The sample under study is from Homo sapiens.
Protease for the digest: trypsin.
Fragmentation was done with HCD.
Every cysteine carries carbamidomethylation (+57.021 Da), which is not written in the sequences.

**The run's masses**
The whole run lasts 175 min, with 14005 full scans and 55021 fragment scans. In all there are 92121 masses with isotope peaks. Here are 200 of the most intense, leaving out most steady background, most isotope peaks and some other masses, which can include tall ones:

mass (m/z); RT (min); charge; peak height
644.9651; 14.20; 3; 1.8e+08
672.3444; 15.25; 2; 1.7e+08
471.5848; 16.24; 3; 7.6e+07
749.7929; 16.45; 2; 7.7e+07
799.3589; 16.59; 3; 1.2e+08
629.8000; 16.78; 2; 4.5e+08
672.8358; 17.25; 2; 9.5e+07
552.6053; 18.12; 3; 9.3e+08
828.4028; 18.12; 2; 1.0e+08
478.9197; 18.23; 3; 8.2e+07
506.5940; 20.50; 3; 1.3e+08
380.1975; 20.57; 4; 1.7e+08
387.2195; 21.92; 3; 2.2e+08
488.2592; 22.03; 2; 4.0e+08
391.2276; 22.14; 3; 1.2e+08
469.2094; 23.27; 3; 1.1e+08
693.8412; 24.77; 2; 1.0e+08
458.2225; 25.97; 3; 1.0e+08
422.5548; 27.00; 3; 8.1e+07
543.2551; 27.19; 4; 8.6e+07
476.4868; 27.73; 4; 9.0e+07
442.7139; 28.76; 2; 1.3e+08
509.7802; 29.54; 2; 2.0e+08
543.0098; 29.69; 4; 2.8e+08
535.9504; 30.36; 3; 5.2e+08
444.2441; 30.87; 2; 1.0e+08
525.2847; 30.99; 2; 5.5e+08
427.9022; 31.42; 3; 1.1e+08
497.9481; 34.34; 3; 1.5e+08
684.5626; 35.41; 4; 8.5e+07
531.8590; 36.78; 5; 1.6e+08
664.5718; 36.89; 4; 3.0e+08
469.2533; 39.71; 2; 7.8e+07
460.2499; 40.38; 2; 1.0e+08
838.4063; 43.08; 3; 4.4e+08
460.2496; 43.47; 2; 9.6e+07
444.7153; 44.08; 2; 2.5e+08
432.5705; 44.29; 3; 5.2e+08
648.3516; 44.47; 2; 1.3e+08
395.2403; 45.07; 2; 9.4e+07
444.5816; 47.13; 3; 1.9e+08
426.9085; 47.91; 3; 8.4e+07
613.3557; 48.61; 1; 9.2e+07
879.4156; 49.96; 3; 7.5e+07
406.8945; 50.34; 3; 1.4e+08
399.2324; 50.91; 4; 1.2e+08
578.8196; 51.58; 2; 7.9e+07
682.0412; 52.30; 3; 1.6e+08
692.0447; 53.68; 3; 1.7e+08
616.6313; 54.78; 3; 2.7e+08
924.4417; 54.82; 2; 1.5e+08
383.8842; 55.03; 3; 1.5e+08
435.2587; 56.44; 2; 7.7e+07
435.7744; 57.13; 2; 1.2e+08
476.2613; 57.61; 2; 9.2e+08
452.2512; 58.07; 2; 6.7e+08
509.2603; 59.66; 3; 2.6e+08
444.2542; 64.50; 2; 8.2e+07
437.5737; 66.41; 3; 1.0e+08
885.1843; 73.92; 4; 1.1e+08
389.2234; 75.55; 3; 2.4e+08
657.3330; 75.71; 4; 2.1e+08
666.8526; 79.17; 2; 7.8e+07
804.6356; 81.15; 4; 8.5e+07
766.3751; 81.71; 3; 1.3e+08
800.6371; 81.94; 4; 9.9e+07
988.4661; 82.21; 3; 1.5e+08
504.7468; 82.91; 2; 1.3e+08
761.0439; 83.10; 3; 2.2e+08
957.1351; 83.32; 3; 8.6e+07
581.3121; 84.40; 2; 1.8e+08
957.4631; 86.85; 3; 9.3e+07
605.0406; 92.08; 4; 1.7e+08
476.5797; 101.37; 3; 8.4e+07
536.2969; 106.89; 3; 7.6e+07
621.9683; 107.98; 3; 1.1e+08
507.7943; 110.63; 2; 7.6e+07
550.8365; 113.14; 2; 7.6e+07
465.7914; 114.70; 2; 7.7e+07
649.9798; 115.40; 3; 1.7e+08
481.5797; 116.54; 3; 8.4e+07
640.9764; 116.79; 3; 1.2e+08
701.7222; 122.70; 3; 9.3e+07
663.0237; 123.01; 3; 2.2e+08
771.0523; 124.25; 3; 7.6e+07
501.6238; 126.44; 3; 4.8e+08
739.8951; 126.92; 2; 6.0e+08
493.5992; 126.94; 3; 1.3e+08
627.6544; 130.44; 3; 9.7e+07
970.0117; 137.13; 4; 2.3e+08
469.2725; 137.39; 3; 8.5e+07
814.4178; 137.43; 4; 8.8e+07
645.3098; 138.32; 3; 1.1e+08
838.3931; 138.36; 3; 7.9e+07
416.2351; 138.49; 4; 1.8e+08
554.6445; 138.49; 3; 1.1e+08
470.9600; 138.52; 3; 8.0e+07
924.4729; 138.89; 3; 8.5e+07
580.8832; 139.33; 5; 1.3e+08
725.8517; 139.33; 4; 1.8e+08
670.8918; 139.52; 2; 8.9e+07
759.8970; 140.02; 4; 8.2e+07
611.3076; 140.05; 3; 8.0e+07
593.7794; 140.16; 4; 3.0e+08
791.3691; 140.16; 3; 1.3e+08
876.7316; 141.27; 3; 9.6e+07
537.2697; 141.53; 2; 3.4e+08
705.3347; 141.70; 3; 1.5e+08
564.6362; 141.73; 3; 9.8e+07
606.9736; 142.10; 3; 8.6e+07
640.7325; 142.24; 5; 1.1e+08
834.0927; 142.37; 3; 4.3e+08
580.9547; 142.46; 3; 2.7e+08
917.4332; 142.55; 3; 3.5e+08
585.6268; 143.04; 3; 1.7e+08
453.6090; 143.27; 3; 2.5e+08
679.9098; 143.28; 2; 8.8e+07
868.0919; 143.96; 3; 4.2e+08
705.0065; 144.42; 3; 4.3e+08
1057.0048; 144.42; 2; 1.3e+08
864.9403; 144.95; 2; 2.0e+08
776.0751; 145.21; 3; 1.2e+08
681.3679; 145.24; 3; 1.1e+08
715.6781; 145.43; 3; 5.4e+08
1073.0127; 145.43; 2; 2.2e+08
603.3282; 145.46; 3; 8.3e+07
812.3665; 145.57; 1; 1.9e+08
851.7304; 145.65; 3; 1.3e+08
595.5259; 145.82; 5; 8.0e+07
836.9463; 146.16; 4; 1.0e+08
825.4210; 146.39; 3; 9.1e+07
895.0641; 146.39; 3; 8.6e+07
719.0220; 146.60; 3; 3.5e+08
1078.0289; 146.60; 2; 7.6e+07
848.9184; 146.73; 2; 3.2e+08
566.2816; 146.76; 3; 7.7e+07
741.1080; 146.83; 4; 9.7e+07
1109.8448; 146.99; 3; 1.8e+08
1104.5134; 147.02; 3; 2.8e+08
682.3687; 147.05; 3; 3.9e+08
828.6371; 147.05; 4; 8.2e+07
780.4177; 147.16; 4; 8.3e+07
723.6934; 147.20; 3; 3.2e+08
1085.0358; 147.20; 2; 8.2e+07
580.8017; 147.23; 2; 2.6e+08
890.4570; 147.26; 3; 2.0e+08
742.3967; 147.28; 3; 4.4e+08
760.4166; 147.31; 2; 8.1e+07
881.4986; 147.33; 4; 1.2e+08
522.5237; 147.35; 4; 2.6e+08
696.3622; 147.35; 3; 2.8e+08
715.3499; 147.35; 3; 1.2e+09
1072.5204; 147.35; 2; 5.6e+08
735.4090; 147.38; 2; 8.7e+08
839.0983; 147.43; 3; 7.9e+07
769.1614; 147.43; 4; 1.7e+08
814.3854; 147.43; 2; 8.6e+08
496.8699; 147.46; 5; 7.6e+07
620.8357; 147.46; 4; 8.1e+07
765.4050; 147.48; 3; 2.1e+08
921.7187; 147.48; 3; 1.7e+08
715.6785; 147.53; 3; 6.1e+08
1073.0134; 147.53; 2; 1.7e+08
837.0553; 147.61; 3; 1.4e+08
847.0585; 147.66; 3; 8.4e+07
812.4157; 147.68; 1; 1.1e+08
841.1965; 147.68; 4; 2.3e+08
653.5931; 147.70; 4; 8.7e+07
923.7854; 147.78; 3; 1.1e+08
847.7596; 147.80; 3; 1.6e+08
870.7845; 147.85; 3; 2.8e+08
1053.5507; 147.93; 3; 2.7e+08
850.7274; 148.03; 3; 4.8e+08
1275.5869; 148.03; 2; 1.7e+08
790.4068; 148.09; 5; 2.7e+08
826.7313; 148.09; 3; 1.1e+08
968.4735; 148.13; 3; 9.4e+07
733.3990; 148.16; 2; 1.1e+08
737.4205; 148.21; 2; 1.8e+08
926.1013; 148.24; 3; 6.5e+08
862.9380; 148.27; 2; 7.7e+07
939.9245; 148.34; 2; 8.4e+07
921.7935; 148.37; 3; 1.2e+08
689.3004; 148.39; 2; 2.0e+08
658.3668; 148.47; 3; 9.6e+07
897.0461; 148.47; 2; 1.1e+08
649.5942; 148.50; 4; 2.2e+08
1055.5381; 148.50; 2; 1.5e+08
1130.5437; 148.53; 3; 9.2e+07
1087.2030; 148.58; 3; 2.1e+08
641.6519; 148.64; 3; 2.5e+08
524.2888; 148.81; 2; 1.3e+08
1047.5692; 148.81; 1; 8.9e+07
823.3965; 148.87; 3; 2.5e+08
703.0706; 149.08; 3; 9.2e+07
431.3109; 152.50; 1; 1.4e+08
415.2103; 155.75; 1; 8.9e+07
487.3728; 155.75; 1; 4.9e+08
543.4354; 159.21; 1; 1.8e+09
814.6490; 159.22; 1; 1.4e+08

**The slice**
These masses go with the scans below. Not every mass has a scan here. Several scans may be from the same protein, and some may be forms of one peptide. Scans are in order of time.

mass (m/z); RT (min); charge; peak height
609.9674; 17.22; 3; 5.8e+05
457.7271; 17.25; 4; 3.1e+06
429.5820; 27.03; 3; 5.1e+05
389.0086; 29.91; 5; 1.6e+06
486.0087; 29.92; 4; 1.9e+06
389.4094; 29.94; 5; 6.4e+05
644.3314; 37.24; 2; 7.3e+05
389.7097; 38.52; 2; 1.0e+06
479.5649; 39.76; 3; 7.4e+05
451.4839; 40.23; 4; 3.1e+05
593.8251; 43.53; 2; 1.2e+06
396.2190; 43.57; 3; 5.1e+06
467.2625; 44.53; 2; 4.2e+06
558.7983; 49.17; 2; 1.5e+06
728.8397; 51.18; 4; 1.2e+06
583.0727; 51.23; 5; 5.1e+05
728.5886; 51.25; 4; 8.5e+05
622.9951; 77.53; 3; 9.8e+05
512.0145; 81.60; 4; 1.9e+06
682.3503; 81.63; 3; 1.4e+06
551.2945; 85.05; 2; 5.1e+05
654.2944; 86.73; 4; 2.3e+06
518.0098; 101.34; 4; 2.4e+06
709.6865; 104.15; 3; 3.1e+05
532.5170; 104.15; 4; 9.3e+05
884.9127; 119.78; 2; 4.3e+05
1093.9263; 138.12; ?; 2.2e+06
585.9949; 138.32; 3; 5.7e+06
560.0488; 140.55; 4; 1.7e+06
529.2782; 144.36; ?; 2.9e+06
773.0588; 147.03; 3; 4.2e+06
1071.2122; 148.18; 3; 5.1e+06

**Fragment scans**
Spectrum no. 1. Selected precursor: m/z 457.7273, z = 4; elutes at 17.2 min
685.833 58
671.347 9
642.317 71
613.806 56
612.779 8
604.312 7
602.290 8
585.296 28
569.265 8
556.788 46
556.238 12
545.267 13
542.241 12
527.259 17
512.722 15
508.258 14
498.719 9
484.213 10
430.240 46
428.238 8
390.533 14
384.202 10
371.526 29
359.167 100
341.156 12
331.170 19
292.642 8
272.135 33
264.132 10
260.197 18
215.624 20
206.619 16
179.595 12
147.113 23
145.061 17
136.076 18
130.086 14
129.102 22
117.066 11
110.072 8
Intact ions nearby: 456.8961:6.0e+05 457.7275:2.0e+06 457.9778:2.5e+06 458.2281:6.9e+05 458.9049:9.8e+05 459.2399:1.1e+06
Annotation: y1 = 147.113, y2 = 260.197, y8^2 = 508.258, y9^2 = 556.788, y9^3 = 371.526, y10^2 = 585.296, y10^3 = 390.533, y11^2 = 613.806, y12^2 = 642.317, y13^2 = 685.833, b2 = 272.135, b3 = 359.167, b5 = 545.267, b6 = 602.290, y1-H2O = 129.102, y1-NH3 = 130.086, b3-H2O = 341.156, b5-H2O = 527.259, b5-H2O^2 = 264.132, b6-H2O^2 = 292.642, a3 = 331.170, int(SG-CO) = 117.066, int(SG) = 145.061, H immonium = 110.072
Proposed peptide: RDSVSGGGPCTNRSHIK
Estimated confidence: confident

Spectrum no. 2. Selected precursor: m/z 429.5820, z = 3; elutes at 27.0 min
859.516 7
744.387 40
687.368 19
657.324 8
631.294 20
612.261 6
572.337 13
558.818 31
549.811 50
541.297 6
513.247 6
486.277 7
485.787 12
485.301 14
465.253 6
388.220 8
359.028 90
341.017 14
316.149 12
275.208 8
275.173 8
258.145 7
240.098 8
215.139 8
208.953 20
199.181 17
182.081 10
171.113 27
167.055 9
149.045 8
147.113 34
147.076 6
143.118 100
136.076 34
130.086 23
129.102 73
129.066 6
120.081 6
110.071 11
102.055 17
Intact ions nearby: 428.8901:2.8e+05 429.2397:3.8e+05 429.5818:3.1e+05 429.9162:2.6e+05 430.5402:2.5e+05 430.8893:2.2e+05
Annotation: y1 = 147.113, y2 = 275.208, y9^2 = 558.818, b2 = 171.113, y1-H2O = 129.102, y1-NH3 = 130.086, y8-NH3^2 = 485.787, y9-H2O^2 = 549.811, a2 = 143.118, E immonium = 102.055
Proposed peptide: GLEQDKEVLKK
Estimated confidence: probable

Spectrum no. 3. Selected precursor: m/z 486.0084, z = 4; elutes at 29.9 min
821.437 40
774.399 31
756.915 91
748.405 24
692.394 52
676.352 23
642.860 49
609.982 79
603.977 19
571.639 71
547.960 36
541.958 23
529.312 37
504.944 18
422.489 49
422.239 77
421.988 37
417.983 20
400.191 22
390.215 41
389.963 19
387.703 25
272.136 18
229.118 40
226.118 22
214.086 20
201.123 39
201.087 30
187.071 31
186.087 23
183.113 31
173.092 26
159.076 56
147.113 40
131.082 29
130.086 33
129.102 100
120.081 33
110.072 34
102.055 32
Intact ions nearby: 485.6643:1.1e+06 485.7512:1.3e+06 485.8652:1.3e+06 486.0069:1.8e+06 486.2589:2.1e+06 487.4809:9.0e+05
Annotation: y1 = 147.113, y4 = 529.312, y12^2 = 642.860, y13^2 = 692.394, y14^2 = 756.915, y14^3 = 504.944, y15^2 = 821.437, y15^3 = 547.960, y16^3 = 571.639, y17^3 = 609.982, b2 = 229.118, y1-H2O = 129.102, y1-NH3 = 130.086, y14-NH3^2 = 748.405, a2 = 201.123, int(GT-CO) = 131.082, int(GT) = 159.076, int(AE-CO) = 173.092, int(GQ) = 186.087, int(DA) = 187.071, int(AE) = 201.087, E immonium = 102.055
Proposed peptide: LDAEEVARGQGTGKPREK
Estimated confidence: probable

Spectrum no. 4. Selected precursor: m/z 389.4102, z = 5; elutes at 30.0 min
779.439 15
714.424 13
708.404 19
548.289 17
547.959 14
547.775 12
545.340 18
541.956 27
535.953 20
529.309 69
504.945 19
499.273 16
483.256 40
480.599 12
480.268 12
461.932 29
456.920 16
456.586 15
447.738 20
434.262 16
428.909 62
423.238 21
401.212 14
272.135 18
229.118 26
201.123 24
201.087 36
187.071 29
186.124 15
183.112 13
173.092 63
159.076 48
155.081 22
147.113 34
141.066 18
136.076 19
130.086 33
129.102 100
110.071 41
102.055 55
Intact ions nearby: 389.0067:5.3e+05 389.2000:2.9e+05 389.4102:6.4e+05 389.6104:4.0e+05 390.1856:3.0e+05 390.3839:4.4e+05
Annotation: y1 = 147.113, y4 = 529.309, y6 = 714.424, y12^3 = 428.909, y13^3 = 461.932, y14^3 = 504.945, y15^3 = 547.959, b2 = 229.118, y1-H2O = 129.102, y1-NH3 = 130.086, a2 = 201.123, E immonium = 102.055, y15^3 13C = 548.289
Proposed peptide: LDAEEVARGQGTGKPREK selected as M+2
Estimated confidence: probable

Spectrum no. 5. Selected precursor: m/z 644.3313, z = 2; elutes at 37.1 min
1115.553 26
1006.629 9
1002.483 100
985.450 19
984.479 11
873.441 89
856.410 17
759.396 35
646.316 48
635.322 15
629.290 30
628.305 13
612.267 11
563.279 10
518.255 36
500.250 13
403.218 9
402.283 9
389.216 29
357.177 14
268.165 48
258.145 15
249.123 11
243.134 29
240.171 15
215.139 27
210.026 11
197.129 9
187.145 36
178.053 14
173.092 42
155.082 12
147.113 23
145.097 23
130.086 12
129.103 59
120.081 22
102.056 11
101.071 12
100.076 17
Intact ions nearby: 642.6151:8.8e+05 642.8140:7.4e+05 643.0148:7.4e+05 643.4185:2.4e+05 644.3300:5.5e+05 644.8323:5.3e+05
Annotation: y1 = 147.113, y3 = 389.216, y4 = 518.255, y5 = 646.316, y6 = 759.396, y7 = 873.441, y8 = 1002.483, y9 = 1115.553, b2 = 173.092, y1-H2O = 129.103, y1-NH3 = 130.086, y2-NH3 = 258.145, y4-H2O = 500.250, y5-H2O = 628.305, y5-NH3 = 629.290, y7-NH3 = 856.410, y8-H2O = 984.479, y8-NH3 = 985.450, b2-H2O = 155.082, b3-H2O = 268.165, a2 = 145.097, precursor-H2O^2 = 635.322, int(TI-CO) = 187.145, int(TI-H2O) = 197.129, int(TI) = 215.139, int(IE) = 243.134, int(IEN) = 357.177, Q immonium = 101.071, E immonium = 102.056
Proposed peptide: ATIENLQENQK
Estimated confidence: confident

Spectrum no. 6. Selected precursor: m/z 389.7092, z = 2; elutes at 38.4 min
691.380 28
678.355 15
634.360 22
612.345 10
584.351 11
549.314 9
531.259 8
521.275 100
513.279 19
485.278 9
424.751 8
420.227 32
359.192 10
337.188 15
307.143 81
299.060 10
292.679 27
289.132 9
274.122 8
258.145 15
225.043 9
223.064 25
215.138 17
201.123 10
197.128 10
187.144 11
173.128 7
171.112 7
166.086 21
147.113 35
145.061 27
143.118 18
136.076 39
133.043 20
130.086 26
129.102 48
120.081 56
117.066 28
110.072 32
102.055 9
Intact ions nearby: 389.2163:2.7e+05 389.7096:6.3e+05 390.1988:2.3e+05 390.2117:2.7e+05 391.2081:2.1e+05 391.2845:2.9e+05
Annotation: y1 = 147.113, y2 = 307.143, y3 = 420.227, y4 = 521.275, y5 = 634.360, y6 = 691.380, b2 = 145.061, b3 = 258.145, b4 = 359.192, y1-H2O = 129.102, y1-NH3 = 130.086, y2-H2O = 289.132, y6-H2O^2 = 337.188, a2 = 117.066, int(GL-CO) = 143.118, int(GL) = 171.112, int(LT-CO) = 187.144, int(LT-H2O) = 197.128, int(LT) = 215.138, int(LC) = 274.122, C(cam) immonium = 133.043
Proposed peptide: SGLTLCK
Estimated confidence: confident

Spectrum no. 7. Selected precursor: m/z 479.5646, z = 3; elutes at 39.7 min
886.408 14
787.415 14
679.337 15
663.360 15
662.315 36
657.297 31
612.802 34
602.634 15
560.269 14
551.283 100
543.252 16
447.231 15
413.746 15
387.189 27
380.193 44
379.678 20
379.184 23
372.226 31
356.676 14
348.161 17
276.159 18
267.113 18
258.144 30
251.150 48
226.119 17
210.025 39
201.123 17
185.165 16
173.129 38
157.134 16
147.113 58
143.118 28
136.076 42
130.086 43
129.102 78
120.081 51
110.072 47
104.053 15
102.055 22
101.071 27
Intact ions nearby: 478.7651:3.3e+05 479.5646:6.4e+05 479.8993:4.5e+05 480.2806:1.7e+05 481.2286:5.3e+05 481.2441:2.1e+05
Annotation: y1 = 147.113, y2 = 276.159, y4 = 551.283, y5 = 679.337, b2 = 251.150, b3 = 380.193, b4 = 543.252, b5 = 657.297, b6^2 = 379.678, b7 = 886.408, y1-H2O = 129.102, y1-NH3 = 130.086, y2-H2O = 258.144, y3-NH3 = 387.189, y5-NH3 = 662.315, Q immonium = 101.071, E immonium = 102.055, H immonium = 110.072, F immonium = 120.081, Y immonium = 136.076
Proposed peptide: LHEYNTQFQEK
Estimated confidence: confident

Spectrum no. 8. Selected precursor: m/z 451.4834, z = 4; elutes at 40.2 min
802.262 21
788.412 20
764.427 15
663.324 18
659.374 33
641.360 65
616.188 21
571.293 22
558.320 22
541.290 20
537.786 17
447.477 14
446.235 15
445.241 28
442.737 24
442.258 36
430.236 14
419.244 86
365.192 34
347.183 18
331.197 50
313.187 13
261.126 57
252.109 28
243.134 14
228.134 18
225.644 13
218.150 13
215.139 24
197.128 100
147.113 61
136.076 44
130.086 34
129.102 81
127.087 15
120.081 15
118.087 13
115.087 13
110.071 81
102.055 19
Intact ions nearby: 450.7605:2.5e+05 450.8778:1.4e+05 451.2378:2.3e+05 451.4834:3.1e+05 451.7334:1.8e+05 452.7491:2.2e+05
Annotation: y1 = 147.113, y2 = 218.150, y4 = 446.235, y9^2 = 541.290, y11^2 = 663.324, b2 = 252.109, b3 = 365.192, y1-H2O = 129.102, y1-NH3 = 130.086, b3-H2O = 347.183, E immonium = 102.055, H immonium = 110.071
Proposed peptide: HNLIEDHQKELNNAK
Estimated confidence: confident

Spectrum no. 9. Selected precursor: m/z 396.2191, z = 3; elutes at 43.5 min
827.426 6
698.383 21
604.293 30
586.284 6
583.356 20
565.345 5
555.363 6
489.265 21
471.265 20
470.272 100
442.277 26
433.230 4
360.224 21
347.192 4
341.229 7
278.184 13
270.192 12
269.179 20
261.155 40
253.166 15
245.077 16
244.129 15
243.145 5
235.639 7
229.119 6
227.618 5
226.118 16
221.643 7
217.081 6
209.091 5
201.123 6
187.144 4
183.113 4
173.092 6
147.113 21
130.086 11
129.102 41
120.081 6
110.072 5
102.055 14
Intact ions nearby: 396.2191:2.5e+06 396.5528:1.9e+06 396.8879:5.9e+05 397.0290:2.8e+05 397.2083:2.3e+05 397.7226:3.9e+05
Annotation: y1 = 147.113, y2 = 261.155, y3 = 360.224, y4 = 489.265, y5 = 604.293, b2 = 270.192, b3 = 341.229, b4 = 470.272, b4^2 = 235.639, b5 = 583.356, b6 = 698.383, b7 = 827.426, y1-H2O = 129.102, y1-NH3 = 130.086, y2-H2O = 243.145, y2-NH3 = 244.129, y5-H2O = 586.284, b2-NH3 = 253.166, b5-H2O = 565.345, a4 = 442.277, a5 = 555.363, int(LD-CO) = 201.123, int(DE-CO) = 217.081, int(LD) = 229.119, int(DE) = 245.077, E immonium = 102.055
Proposed peptide: LRAELDEVNK
Estimated confidence: confident

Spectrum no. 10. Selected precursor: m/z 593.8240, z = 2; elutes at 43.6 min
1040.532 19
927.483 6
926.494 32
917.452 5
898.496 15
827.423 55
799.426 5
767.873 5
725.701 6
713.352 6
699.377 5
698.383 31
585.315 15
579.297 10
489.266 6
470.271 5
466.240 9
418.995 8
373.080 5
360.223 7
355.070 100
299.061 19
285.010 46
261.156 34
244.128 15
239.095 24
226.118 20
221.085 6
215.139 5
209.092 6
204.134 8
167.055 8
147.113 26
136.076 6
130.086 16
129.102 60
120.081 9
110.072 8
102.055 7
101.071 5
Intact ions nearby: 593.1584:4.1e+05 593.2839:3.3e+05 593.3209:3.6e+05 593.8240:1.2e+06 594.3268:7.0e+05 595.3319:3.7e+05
Same neutral mass as scan 9, at another charge and at about the same time. Shared peaks include scan 9's b4, b6, b7, y1, y2, y3 and y4.
Annotation: y1 = 147.113, y2 = 261.156, y3 = 360.223, y4 = 489.266, y8 = 917.452, b4 = 470.271, b6 = 698.383, b7 = 827.423, b8 = 926.494, b9 = 1040.532, y1-H2O = 129.102, y1-NH3 = 130.086, y2-NH3 = 244.128, a7 = 799.426, a8 = 898.496, precursor-NH3^2 = 585.315, E immonium = 102.055
Proposed peptide: LRAELDEVNK
Estimated confidence: confident

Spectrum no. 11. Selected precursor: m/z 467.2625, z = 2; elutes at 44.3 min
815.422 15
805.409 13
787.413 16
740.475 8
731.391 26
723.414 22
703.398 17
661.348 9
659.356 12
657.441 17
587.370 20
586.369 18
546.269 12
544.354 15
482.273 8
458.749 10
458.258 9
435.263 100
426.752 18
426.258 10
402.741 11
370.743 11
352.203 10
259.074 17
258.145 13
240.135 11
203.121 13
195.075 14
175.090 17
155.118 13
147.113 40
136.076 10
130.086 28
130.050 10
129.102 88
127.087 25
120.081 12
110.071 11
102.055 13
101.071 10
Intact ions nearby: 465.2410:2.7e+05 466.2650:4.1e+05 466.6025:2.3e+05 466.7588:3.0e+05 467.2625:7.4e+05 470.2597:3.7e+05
Annotation: y1 = 147.113, y4 = 544.354, y5 = 657.441, y6^2 = 402.741, b1 = 130.050, b4 = 546.269, b5 = 659.356, b6 = 787.413, y1-H2O = 129.102, y1-NH3 = 130.086, y2-NH3 = 258.145, y6-CH4SO = 740.475, y6-CH4SO^2 = 370.743, b2-H2O = 259.074, b4-CH4SO = 482.273, b6-CH4SO = 723.414, a1 = 102.055, precursor-CH4SO^2 = 435.263, precursor-H2O^2 = 458.258, precursor-NH3^2 = 458.749, Q immonium = 101.071
Proposed peptide: [+42.0106]-SM[+15.9949]LRLQK
Estimated confidence: confident

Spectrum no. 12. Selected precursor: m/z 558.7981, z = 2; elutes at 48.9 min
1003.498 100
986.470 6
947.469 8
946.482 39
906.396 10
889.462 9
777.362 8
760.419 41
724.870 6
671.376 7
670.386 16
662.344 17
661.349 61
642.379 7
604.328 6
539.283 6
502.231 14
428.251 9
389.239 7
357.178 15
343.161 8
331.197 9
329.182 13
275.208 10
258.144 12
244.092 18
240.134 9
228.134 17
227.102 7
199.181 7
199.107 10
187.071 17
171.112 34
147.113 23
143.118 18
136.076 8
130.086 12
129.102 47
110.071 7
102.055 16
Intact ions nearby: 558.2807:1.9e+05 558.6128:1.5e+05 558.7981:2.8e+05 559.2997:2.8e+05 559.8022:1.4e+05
Annotation: y1 = 147.113, y3 = 389.239, y5 = 604.328, y6 = 661.349, y7 = 760.419, y8 = 889.462, y9 = 946.482, y10 = 1003.498, b2 = 171.112, b3 = 228.134, b4 = 357.178, y1-H2O = 129.102, y1-NH3 = 130.086, y2-H2O = 258.144, y10-NH3 = 986.470, a2 = 143.118, a4 = 329.182, int(GE) = 187.071, int(GGE) = 244.092, int(GGEV) = 343.161, E immonium = 102.055
Proposed peptide: IGGEVGNTLEK
Estimated confidence: confident

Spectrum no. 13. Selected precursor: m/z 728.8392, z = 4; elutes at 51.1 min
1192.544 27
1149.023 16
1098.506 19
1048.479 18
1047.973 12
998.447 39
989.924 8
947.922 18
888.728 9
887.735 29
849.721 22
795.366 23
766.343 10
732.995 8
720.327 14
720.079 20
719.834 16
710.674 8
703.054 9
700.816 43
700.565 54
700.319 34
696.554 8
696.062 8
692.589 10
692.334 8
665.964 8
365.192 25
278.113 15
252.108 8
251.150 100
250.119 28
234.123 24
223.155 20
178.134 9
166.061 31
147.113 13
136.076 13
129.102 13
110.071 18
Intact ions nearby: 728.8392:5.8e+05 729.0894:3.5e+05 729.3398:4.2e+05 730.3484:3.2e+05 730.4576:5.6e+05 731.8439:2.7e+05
Annotation: y1 = 147.113, y16^2 = 947.922, y17^2 = 998.447, y17^3 = 665.964, y18^2 = 1047.973, y19^2 = 1098.506, y20^2 = 1149.023, y21^2 = 1192.544, y21^3 = 795.366, y22^3 = 849.721, y23^3 = 887.735, y24^4 = 700.319, b2 = 251.150, b3 = 365.192, y1-H2O = 129.102, a2 = 223.155, int(NY-CO) = 250.119, int(HN) = 252.108, int(NY) = 278.113, H immonium = 110.071, Y immonium = 136.076, y24^4 13C = 700.565, y24^4 13C2 = 700.816, y18^2 13C = 1048.479
Proposed peptide: LHNYSTTVTGQNSGRQACIRCEACK selected as M+1
Estimated confidence: probable

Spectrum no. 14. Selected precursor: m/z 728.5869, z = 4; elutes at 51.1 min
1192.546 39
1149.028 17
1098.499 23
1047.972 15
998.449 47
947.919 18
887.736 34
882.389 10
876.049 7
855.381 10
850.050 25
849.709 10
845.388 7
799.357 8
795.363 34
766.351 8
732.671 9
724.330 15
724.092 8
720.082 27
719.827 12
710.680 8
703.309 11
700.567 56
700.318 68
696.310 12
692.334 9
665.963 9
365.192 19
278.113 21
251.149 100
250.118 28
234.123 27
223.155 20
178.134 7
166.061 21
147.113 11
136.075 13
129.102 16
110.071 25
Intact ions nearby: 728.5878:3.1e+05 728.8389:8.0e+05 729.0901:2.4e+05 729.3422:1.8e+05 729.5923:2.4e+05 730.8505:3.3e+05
Annotation: y1 = 147.113, y14^2 = 855.381, y16^2 = 947.919, y17^2 = 998.449, y17^3 = 665.963, y18^2 = 1047.972, y19^2 = 1098.499, y19^3 = 732.671, y20^2 = 1149.028, y20^3 = 766.351, y21^2 = 1192.546, y21^3 = 795.363, y22^3 = 849.709, y23^3 = 887.736, y24^4 = 700.318, b2 = 251.149, b3 = 365.192, b22^3 = 845.388, y1-H2O = 129.102, a2 = 223.155, precursor-H2O^4 = 724.092, precursor-NH3^4 = 724.330, int(NY-CO) = 250.118, int(NY) = 278.113, H immonium = 110.071, Y immonium = 136.075, y24^4 13C = 700.567, y22^3 13C = 850.050
Proposed peptide: LHNYSTTVTGQNSGRQACIRCEACK
Estimated confidence: probable

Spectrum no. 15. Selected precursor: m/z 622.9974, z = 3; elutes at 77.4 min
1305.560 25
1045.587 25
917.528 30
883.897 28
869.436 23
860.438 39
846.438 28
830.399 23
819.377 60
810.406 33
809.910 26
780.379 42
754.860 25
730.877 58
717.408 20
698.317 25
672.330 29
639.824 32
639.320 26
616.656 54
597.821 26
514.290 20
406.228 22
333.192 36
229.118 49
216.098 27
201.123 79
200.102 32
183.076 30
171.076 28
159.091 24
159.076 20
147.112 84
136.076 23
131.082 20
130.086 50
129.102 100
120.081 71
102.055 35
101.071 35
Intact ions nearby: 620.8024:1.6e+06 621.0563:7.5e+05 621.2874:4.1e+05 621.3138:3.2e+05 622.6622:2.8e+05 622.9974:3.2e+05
Annotation: y1 = 147.112, y4 = 406.228, y11^2 = 597.821, b6 = 672.330, b8 = 830.399, b13^2 = 730.877, b15^2 = 809.910, b16^2 = 860.438, y1-H2O = 129.102, y1-NH3 = 130.086, precursor-H2O^3 = 616.656, F immonium = 120.081, b15^2 13C = 810.406
Proposed peptide: LRDTADGTFLVRDASTK selected as M+1
Estimated confidence: probable

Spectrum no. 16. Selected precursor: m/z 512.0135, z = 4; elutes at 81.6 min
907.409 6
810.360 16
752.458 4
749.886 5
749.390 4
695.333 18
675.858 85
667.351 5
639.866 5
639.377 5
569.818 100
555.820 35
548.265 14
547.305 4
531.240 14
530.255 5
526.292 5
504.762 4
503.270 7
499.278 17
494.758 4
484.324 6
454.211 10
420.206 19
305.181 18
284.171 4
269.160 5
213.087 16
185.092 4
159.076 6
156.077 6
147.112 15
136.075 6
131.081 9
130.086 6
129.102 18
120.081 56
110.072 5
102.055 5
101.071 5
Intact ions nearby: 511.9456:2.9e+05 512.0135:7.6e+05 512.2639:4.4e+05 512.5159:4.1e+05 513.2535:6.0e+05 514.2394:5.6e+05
Annotation: y1 = 147.112, y3 = 305.181, y4 = 420.206, y5 = 548.265, y6 = 695.333, y7 = 810.360, y8 = 907.409, y8^2 = 454.211, b10^2 = 569.818, b12^2 = 675.858, b13^2 = 749.390, y1-H2O = 129.102, y1-NH3 = 130.086, y5-H2O = 530.255, y5-NH3 = 531.240, b2-NH3^2 = 120.081, b9-NH3^2 = 504.762, int(GT-CO) = 131.081, int(GT) = 159.076, int(PD-CO) = 185.092, int(PD) = 213.087, Q immonium = 101.071, E immonium = 102.055, b13^2 13C = 749.886
Proposed peptide: RVIQEGRGELPDFQDGTK
Estimated confidence: probable

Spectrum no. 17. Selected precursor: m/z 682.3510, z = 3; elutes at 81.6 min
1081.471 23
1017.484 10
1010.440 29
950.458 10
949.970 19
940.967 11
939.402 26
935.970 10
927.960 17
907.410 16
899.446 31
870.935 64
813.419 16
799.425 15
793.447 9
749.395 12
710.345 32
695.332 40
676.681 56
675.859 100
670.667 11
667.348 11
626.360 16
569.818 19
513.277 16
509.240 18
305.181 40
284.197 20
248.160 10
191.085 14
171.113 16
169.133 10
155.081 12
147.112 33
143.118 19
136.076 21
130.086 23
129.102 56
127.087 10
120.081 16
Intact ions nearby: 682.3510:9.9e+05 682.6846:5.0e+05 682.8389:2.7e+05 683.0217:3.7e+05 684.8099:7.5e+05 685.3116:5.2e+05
The same neutral mass as scan 16, at another charge and at about the same time. Shared peaks include that scan's b10^2, b12^2, b13^2, y1, y3, y6 and y8.
Annotation: y1 = 147.112, y2 = 248.160, y3 = 305.181, y6 = 695.332, y8 = 907.410, y13^2 = 710.345, b5 = 626.360, b9^2 = 513.277, b10^2 = 569.818, b12^2 = 675.859, b13^2 = 749.395, b14^2 = 813.419, b15^2 = 870.935, b16^2 = 899.446, b17^2 = 949.970, y1-H2O = 129.102, y1-NH3 = 130.086, y17-H2O^2 = 935.970, b2-NH3^2 = 120.081, b12-NH3^2 = 667.348, b17-H2O^2 = 940.967, precursor-NH3^3 = 676.681
Proposed peptide: RVIQEGRGELPDFQDGTK
Estimated confidence: confident
Further peaks fit a co-eluting peptide: GILAADESVGSM[+15.9949]AK, 2+, precursor 682.84. Ions: b2 = 171.113, b3 = 284.197, y5 = 509.240, y9 = 939.402, y10 = 1010.440

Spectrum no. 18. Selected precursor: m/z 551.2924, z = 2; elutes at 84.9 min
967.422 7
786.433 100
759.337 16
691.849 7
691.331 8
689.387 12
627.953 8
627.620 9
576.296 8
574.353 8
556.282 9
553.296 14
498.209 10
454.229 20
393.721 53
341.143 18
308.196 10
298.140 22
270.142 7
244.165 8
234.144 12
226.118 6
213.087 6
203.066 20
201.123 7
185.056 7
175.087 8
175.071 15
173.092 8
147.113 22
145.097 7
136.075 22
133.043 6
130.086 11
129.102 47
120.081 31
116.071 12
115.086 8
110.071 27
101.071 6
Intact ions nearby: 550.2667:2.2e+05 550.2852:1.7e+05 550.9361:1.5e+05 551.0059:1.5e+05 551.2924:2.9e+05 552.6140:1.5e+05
Annotation: no ion series assigned
Proposed peptide: none found

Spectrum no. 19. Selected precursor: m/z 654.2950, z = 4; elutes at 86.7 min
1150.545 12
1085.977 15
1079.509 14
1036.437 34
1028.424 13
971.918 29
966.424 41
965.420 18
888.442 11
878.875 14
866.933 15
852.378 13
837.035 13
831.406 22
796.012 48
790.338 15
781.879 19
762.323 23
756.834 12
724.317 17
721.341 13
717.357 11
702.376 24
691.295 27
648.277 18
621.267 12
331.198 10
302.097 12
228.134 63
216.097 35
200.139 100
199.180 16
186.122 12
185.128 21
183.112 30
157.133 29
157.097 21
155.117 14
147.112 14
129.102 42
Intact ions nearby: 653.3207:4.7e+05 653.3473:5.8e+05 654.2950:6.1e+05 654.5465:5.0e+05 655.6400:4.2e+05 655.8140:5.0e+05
Annotation: y1 = 147.112, y3 = 331.198, y13^2 = 756.834, y15^2 = 878.875, y16^2 = 971.918, y16^3 = 648.277, y17^2 = 1036.437, y17^3 = 691.295, y18^2 = 1085.977, y18^3 = 724.317, y19^3 = 762.323, y20^3 = 796.012, b2 = 228.134, y1-H2O = 129.102, y3-H2O^2 = 157.097, a2 = 200.139, int(TN) = 216.097
Proposed peptide: NLTNVEWEDRSGGNFCRSCPSK selected as M+1
Estimated confidence: probable

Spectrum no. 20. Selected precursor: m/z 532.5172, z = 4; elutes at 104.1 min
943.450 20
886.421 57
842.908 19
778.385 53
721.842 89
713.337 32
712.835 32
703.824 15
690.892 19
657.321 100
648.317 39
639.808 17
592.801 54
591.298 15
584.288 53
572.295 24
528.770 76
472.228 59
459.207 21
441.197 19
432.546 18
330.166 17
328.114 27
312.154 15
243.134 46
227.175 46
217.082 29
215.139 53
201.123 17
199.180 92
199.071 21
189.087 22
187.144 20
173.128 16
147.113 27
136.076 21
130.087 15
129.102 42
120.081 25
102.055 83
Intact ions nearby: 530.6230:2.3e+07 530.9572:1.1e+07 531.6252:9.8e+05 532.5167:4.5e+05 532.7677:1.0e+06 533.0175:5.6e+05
Annotation: y1 = 147.113, y5 = 591.298, y8^2 = 472.228, y9^2 = 528.770, y10^2 = 592.801, y11^2 = 657.321, y12^2 = 721.842, y13^2 = 778.385, y14^2 = 842.908, y15^2 = 886.421, b2 = 227.175, b5 = 572.295, y1-H2O = 129.102, y1-NH3 = 130.087, y2-NH3 = 201.123, y10-NH3^2 = 584.288, y11-H2O^2 = 648.317, y12-H2O^2 = 712.835, a2 = 199.180, int(ES-CO) = 189.087, int(ES-H2O) = 199.071, int(LE-CO) = 215.139, int(ES) = 217.082, int(LE) = 243.134, int(LES-H2O) = 312.154, int(LES) = 330.166, int(LESE) = 459.207, E immonium = 102.055, y12-H2O^2 13C = 713.337
Proposed peptide: ILESELEEQLSQHRGCAK
Estimated confidence: confident

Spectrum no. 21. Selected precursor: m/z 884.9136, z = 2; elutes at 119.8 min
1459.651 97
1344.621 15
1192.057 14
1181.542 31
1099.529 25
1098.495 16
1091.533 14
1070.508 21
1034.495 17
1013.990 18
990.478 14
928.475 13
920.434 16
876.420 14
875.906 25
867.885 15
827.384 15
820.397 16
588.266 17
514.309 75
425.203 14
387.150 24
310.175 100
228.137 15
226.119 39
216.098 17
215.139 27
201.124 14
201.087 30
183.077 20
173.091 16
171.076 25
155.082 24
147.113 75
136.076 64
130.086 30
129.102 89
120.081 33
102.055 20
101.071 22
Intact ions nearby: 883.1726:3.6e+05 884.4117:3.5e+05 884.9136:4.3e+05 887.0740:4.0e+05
Annotation: y1 = 147.113, y2 = 310.175, y3 = 425.203, y4 = 588.266, y7 = 928.475, y13^2 = 820.397, b2 = 201.087, b4 = 387.150, b10 = 1181.542, b11 = 1344.621, b12 = 1459.651, y1-H2O = 129.102, y1-NH3 = 130.086, b2-H2O = 183.077, a1 = 102.055, a2 = 173.091, precursor-H2O^2 = 875.906, Q immonium = 101.071, Y immonium = 136.076
Proposed peptide: [+42.0106]-SAEGYQYRALYDYK
Estimated confidence: confident

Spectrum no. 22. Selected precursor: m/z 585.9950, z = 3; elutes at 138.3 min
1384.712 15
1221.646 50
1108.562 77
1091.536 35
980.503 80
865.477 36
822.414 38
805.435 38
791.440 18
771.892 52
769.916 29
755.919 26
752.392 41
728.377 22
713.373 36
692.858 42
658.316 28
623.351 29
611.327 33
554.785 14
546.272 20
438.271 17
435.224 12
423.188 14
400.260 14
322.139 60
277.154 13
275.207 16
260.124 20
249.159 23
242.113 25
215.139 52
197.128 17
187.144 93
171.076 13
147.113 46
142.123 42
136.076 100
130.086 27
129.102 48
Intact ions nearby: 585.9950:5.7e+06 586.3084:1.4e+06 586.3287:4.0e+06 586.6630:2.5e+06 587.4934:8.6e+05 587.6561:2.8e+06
Annotation: y1 = 147.113, y7^2 = 400.260, b6 = 658.316, b13^2 = 713.373, b14^2 = 769.916, b15^2 = 805.435, y1-H2O = 129.102, y1-NH3 = 130.086
Proposed peptide: RGLESDVAELRAQLAK
Estimated confidence: probable
Further peaks fit a co-eluting peptide: ITSAYLQDIENAYKK, 3+, precursor 586.31. Ions: b2 = 215.139, y2 = 275.207, y3 = 438.271, y5 = 623.351, y6 = 752.392, y7 = 865.477, y8 = 980.503, y9 = 1108.562, y10 = 1221.646, y11 = 1384.712

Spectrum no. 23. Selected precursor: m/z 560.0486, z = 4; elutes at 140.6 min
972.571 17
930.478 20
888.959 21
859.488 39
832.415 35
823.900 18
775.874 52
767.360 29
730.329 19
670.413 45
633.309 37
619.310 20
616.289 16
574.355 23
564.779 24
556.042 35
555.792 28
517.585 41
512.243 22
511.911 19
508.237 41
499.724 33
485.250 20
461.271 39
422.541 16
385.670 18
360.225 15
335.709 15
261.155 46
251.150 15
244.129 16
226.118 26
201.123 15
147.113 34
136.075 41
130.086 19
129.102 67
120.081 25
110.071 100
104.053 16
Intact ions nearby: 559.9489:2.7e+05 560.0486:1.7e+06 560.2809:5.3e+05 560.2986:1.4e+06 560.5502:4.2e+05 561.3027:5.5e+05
Annotation: y1 = 147.113, y2 = 261.155, y3 = 360.225, y4 = 461.271, y5 = 574.355, y8 = 859.488, y9 = 972.571, b8^2 = 508.237, b9^2 = 564.779, b10^2 = 633.309, b10^3 = 422.541, b13^2 = 775.874, b13^3 = 517.585, b14^2 = 832.415, b15^2 = 888.959, y1-H2O = 129.102, y1-NH3 = 130.086, y2-NH3 = 244.129, y6-NH3 = 670.413, y6-NH3^2 = 335.709, b6-NH3^2 = 385.670, b8-NH3^2 = 499.724, b13-NH3^2 = 767.360, b14-NH3^2 = 823.900, b16-H2O^2 = 930.478, precursor-NH3^4 = 555.792, int(TV) = 201.123, int(LH) = 251.150, H immonium = 110.071, precursor-NH3^4 13C = 556.042
Proposed peptide: KEREEDIDLHLGDILTVNK
Estimated confidence: confident

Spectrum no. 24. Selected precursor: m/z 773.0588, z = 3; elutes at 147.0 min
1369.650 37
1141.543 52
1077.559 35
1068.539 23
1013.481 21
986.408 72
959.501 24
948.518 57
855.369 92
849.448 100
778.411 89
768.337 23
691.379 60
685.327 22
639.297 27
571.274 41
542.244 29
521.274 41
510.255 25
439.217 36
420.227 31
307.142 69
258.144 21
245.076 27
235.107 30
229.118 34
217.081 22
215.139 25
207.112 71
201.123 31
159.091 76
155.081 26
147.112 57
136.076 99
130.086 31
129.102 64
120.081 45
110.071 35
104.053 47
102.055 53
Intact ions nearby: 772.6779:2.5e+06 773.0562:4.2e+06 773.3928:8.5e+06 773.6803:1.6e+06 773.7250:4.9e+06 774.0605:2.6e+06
Against scan 6, the neutral mass is about 1538.75 Da heavier. Shared peaks include scan 6's y1, y2, y3, y4 and y6.
Annotation: y1 = 147.112, y2 = 307.142, y3 = 420.227, y4 = 521.274, y6 = 691.379, y7 = 778.411, y8 = 849.448, y9 = 948.518, y10 = 1077.559, b2 = 235.107, b8 = 1013.481, b9 = 1141.543, b9^2 = 571.274, b11 = 1369.650, b11^2 = 685.327, y1-H2O = 129.102, y1-NH3 = 130.086, a2 = 207.112, int(LD-CO) = 201.123, int(LT) = 215.139, int(LD) = 229.118, int(VAS) = 258.144, E immonium = 102.055, H immonium = 110.071, Y immonium = 136.076, W immonium = 159.091
Proposed peptide: AYWQVHLDQVEVASGLTLCK
Estimated confidence: confident

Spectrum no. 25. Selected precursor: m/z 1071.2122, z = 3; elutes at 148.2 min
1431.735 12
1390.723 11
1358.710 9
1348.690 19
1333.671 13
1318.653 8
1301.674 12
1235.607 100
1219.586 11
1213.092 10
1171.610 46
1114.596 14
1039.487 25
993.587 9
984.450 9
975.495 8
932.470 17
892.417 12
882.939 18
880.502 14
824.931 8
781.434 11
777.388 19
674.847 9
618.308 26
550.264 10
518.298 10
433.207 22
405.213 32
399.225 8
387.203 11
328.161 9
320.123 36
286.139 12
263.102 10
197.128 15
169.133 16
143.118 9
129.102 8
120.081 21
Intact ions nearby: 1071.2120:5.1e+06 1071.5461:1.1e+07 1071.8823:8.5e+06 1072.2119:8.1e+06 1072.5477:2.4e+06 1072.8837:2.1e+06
Annotation: y4 = 550.264, y6 = 777.388, y7 = 892.417, y8 = 1039.487, y10 = 1235.607, y10^2 = 618.308, y11 = 1348.690, y11^2 = 674.847, y19^2 = 1114.596, y23^2 = 1333.671, b2 = 263.102, b3 = 320.123, b4 = 433.207, b9 = 984.450, b16^2 = 882.939, b17^2 = 932.470, y1-H2O = 129.102, y10-CH4SO = 1171.610, y23-CH4SO^2 = 1301.674, b11-H2O = 1219.586, a4 = 405.213, int(PV-CO) = 169.133, int(PV) = 197.128, int(DGI) = 286.139, int(VNN) = 328.161, int(DGIL) = 399.225, F immonium = 120.081
Proposed peptide: FDGILGM[+15.9949]AYPRISVNNVLPVFDNLM[+15.9949]QQK
Estimated confidence: probable

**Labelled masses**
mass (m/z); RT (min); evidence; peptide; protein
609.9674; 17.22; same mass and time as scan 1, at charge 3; RDSVSGGGPCTNRSHIK; GRIN2B
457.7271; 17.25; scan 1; RDSVSGGGPCTNRSHIK; GRIN2B
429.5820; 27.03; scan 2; GLEQDKEVLKK; PCNT
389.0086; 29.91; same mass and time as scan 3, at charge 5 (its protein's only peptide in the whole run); LDAEEVARGQGTGKPREK; FDXR (rests on one peptide)
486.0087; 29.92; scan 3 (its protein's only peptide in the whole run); LDAEEVARGQGTGKPREK; FDXR (rests on one peptide)
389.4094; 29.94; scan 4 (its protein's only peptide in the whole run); LDAEEVARGQGTGKPREK selected as M+2; FDXR (rests on one peptide)
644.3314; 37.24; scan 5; ATIENLQENQK; PCNT
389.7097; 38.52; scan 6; SGLTLCK; CTSD
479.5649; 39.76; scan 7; LHEYNTQFQEK; PIK3R1
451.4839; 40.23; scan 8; HNLIEDHQKELNNAK; PCNT
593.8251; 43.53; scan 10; LRAELDEVNK; LMNB2
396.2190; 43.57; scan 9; LRAELDEVNK; LMNB2
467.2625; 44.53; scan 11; [+42.0106]-SM[+15.9949]LRLQK; RPL19
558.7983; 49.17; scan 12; IGGEVGNTLEK; MACROH2A1
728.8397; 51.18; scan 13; LHNYSTTVTGQNSGRQACIRCEACK selected as M+1; GRIN2B
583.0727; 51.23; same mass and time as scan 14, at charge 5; LHNYSTTVTGQNSGRQACIRCEACK; GRIN2B
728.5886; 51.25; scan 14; LHNYSTTVTGQNSGRQACIRCEACK; GRIN2B
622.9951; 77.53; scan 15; LRDTADGTFLVRDASTK selected as M+1; PIK3R1
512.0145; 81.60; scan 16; RVIQEGRGELPDFQDGTK; AIP
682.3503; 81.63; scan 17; RVIQEGRGELPDFQDGTK; AIP
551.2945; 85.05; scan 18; unlabelled; -
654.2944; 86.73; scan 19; NLTNVEWEDRSGGNFCRSCPSK selected as M+1; GRIN2B
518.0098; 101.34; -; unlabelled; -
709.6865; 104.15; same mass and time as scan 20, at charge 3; ILESELEEQLSQHRGCAK; PCNT
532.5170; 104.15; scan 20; ILESELEEQLSQHRGCAK; PCNT
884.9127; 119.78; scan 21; [+42.0106]-SAEGYQYRALYDYK; PIK3R1
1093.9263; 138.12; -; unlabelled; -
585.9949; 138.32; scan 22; RGLESDVAELRAQLAK; LMNB2
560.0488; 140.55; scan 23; KEREEDIDLHLGDILTVNK; PIK3R1
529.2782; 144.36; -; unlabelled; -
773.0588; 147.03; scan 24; AYWQVHLDQVEVASGLTLCK; CTSD
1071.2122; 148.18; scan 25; FDGILGM[+15.9949]AYPRISVNNVLPVFDNLM[+15.9949]QQK; CTSD

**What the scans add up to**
- Scans 1, 13, 14 and 19: 3 peptides of Glutamate receptor ionotropic, NMDA 2B (GRIN2B, Q13224). These scans cover residues 1164-1180 and 1200-1246 of its 1484 residues.
- Scans 2, 5, 8 and 20: 4 peptides of Pericentrin (PCNT, O95613). These scans cover residues 721-735, 1438-1455, 1594-1604 and 1719-1729 of its 3336 residues.
- Scans 6, 24 and 25: 3 peptides of Cathepsin D (CTSD, P07339). These scans cover residues 195-222 and 268-287 of its 412 residues.
- Scans 7, 15, 21 and 23: 4 peptides of Phosphatidylinositol 3-kinase regulatory subunit alpha (PIK3R1, P27986). These scans cover residues 2-34, 347-363 and 449-459 of its 724 residues.
- Scans 9, 10 and 22: 2 peptides of Lamin-B2 (LMNB2, Q03252). These scans cover residues 124-133 and 171-186 of its 620 residues.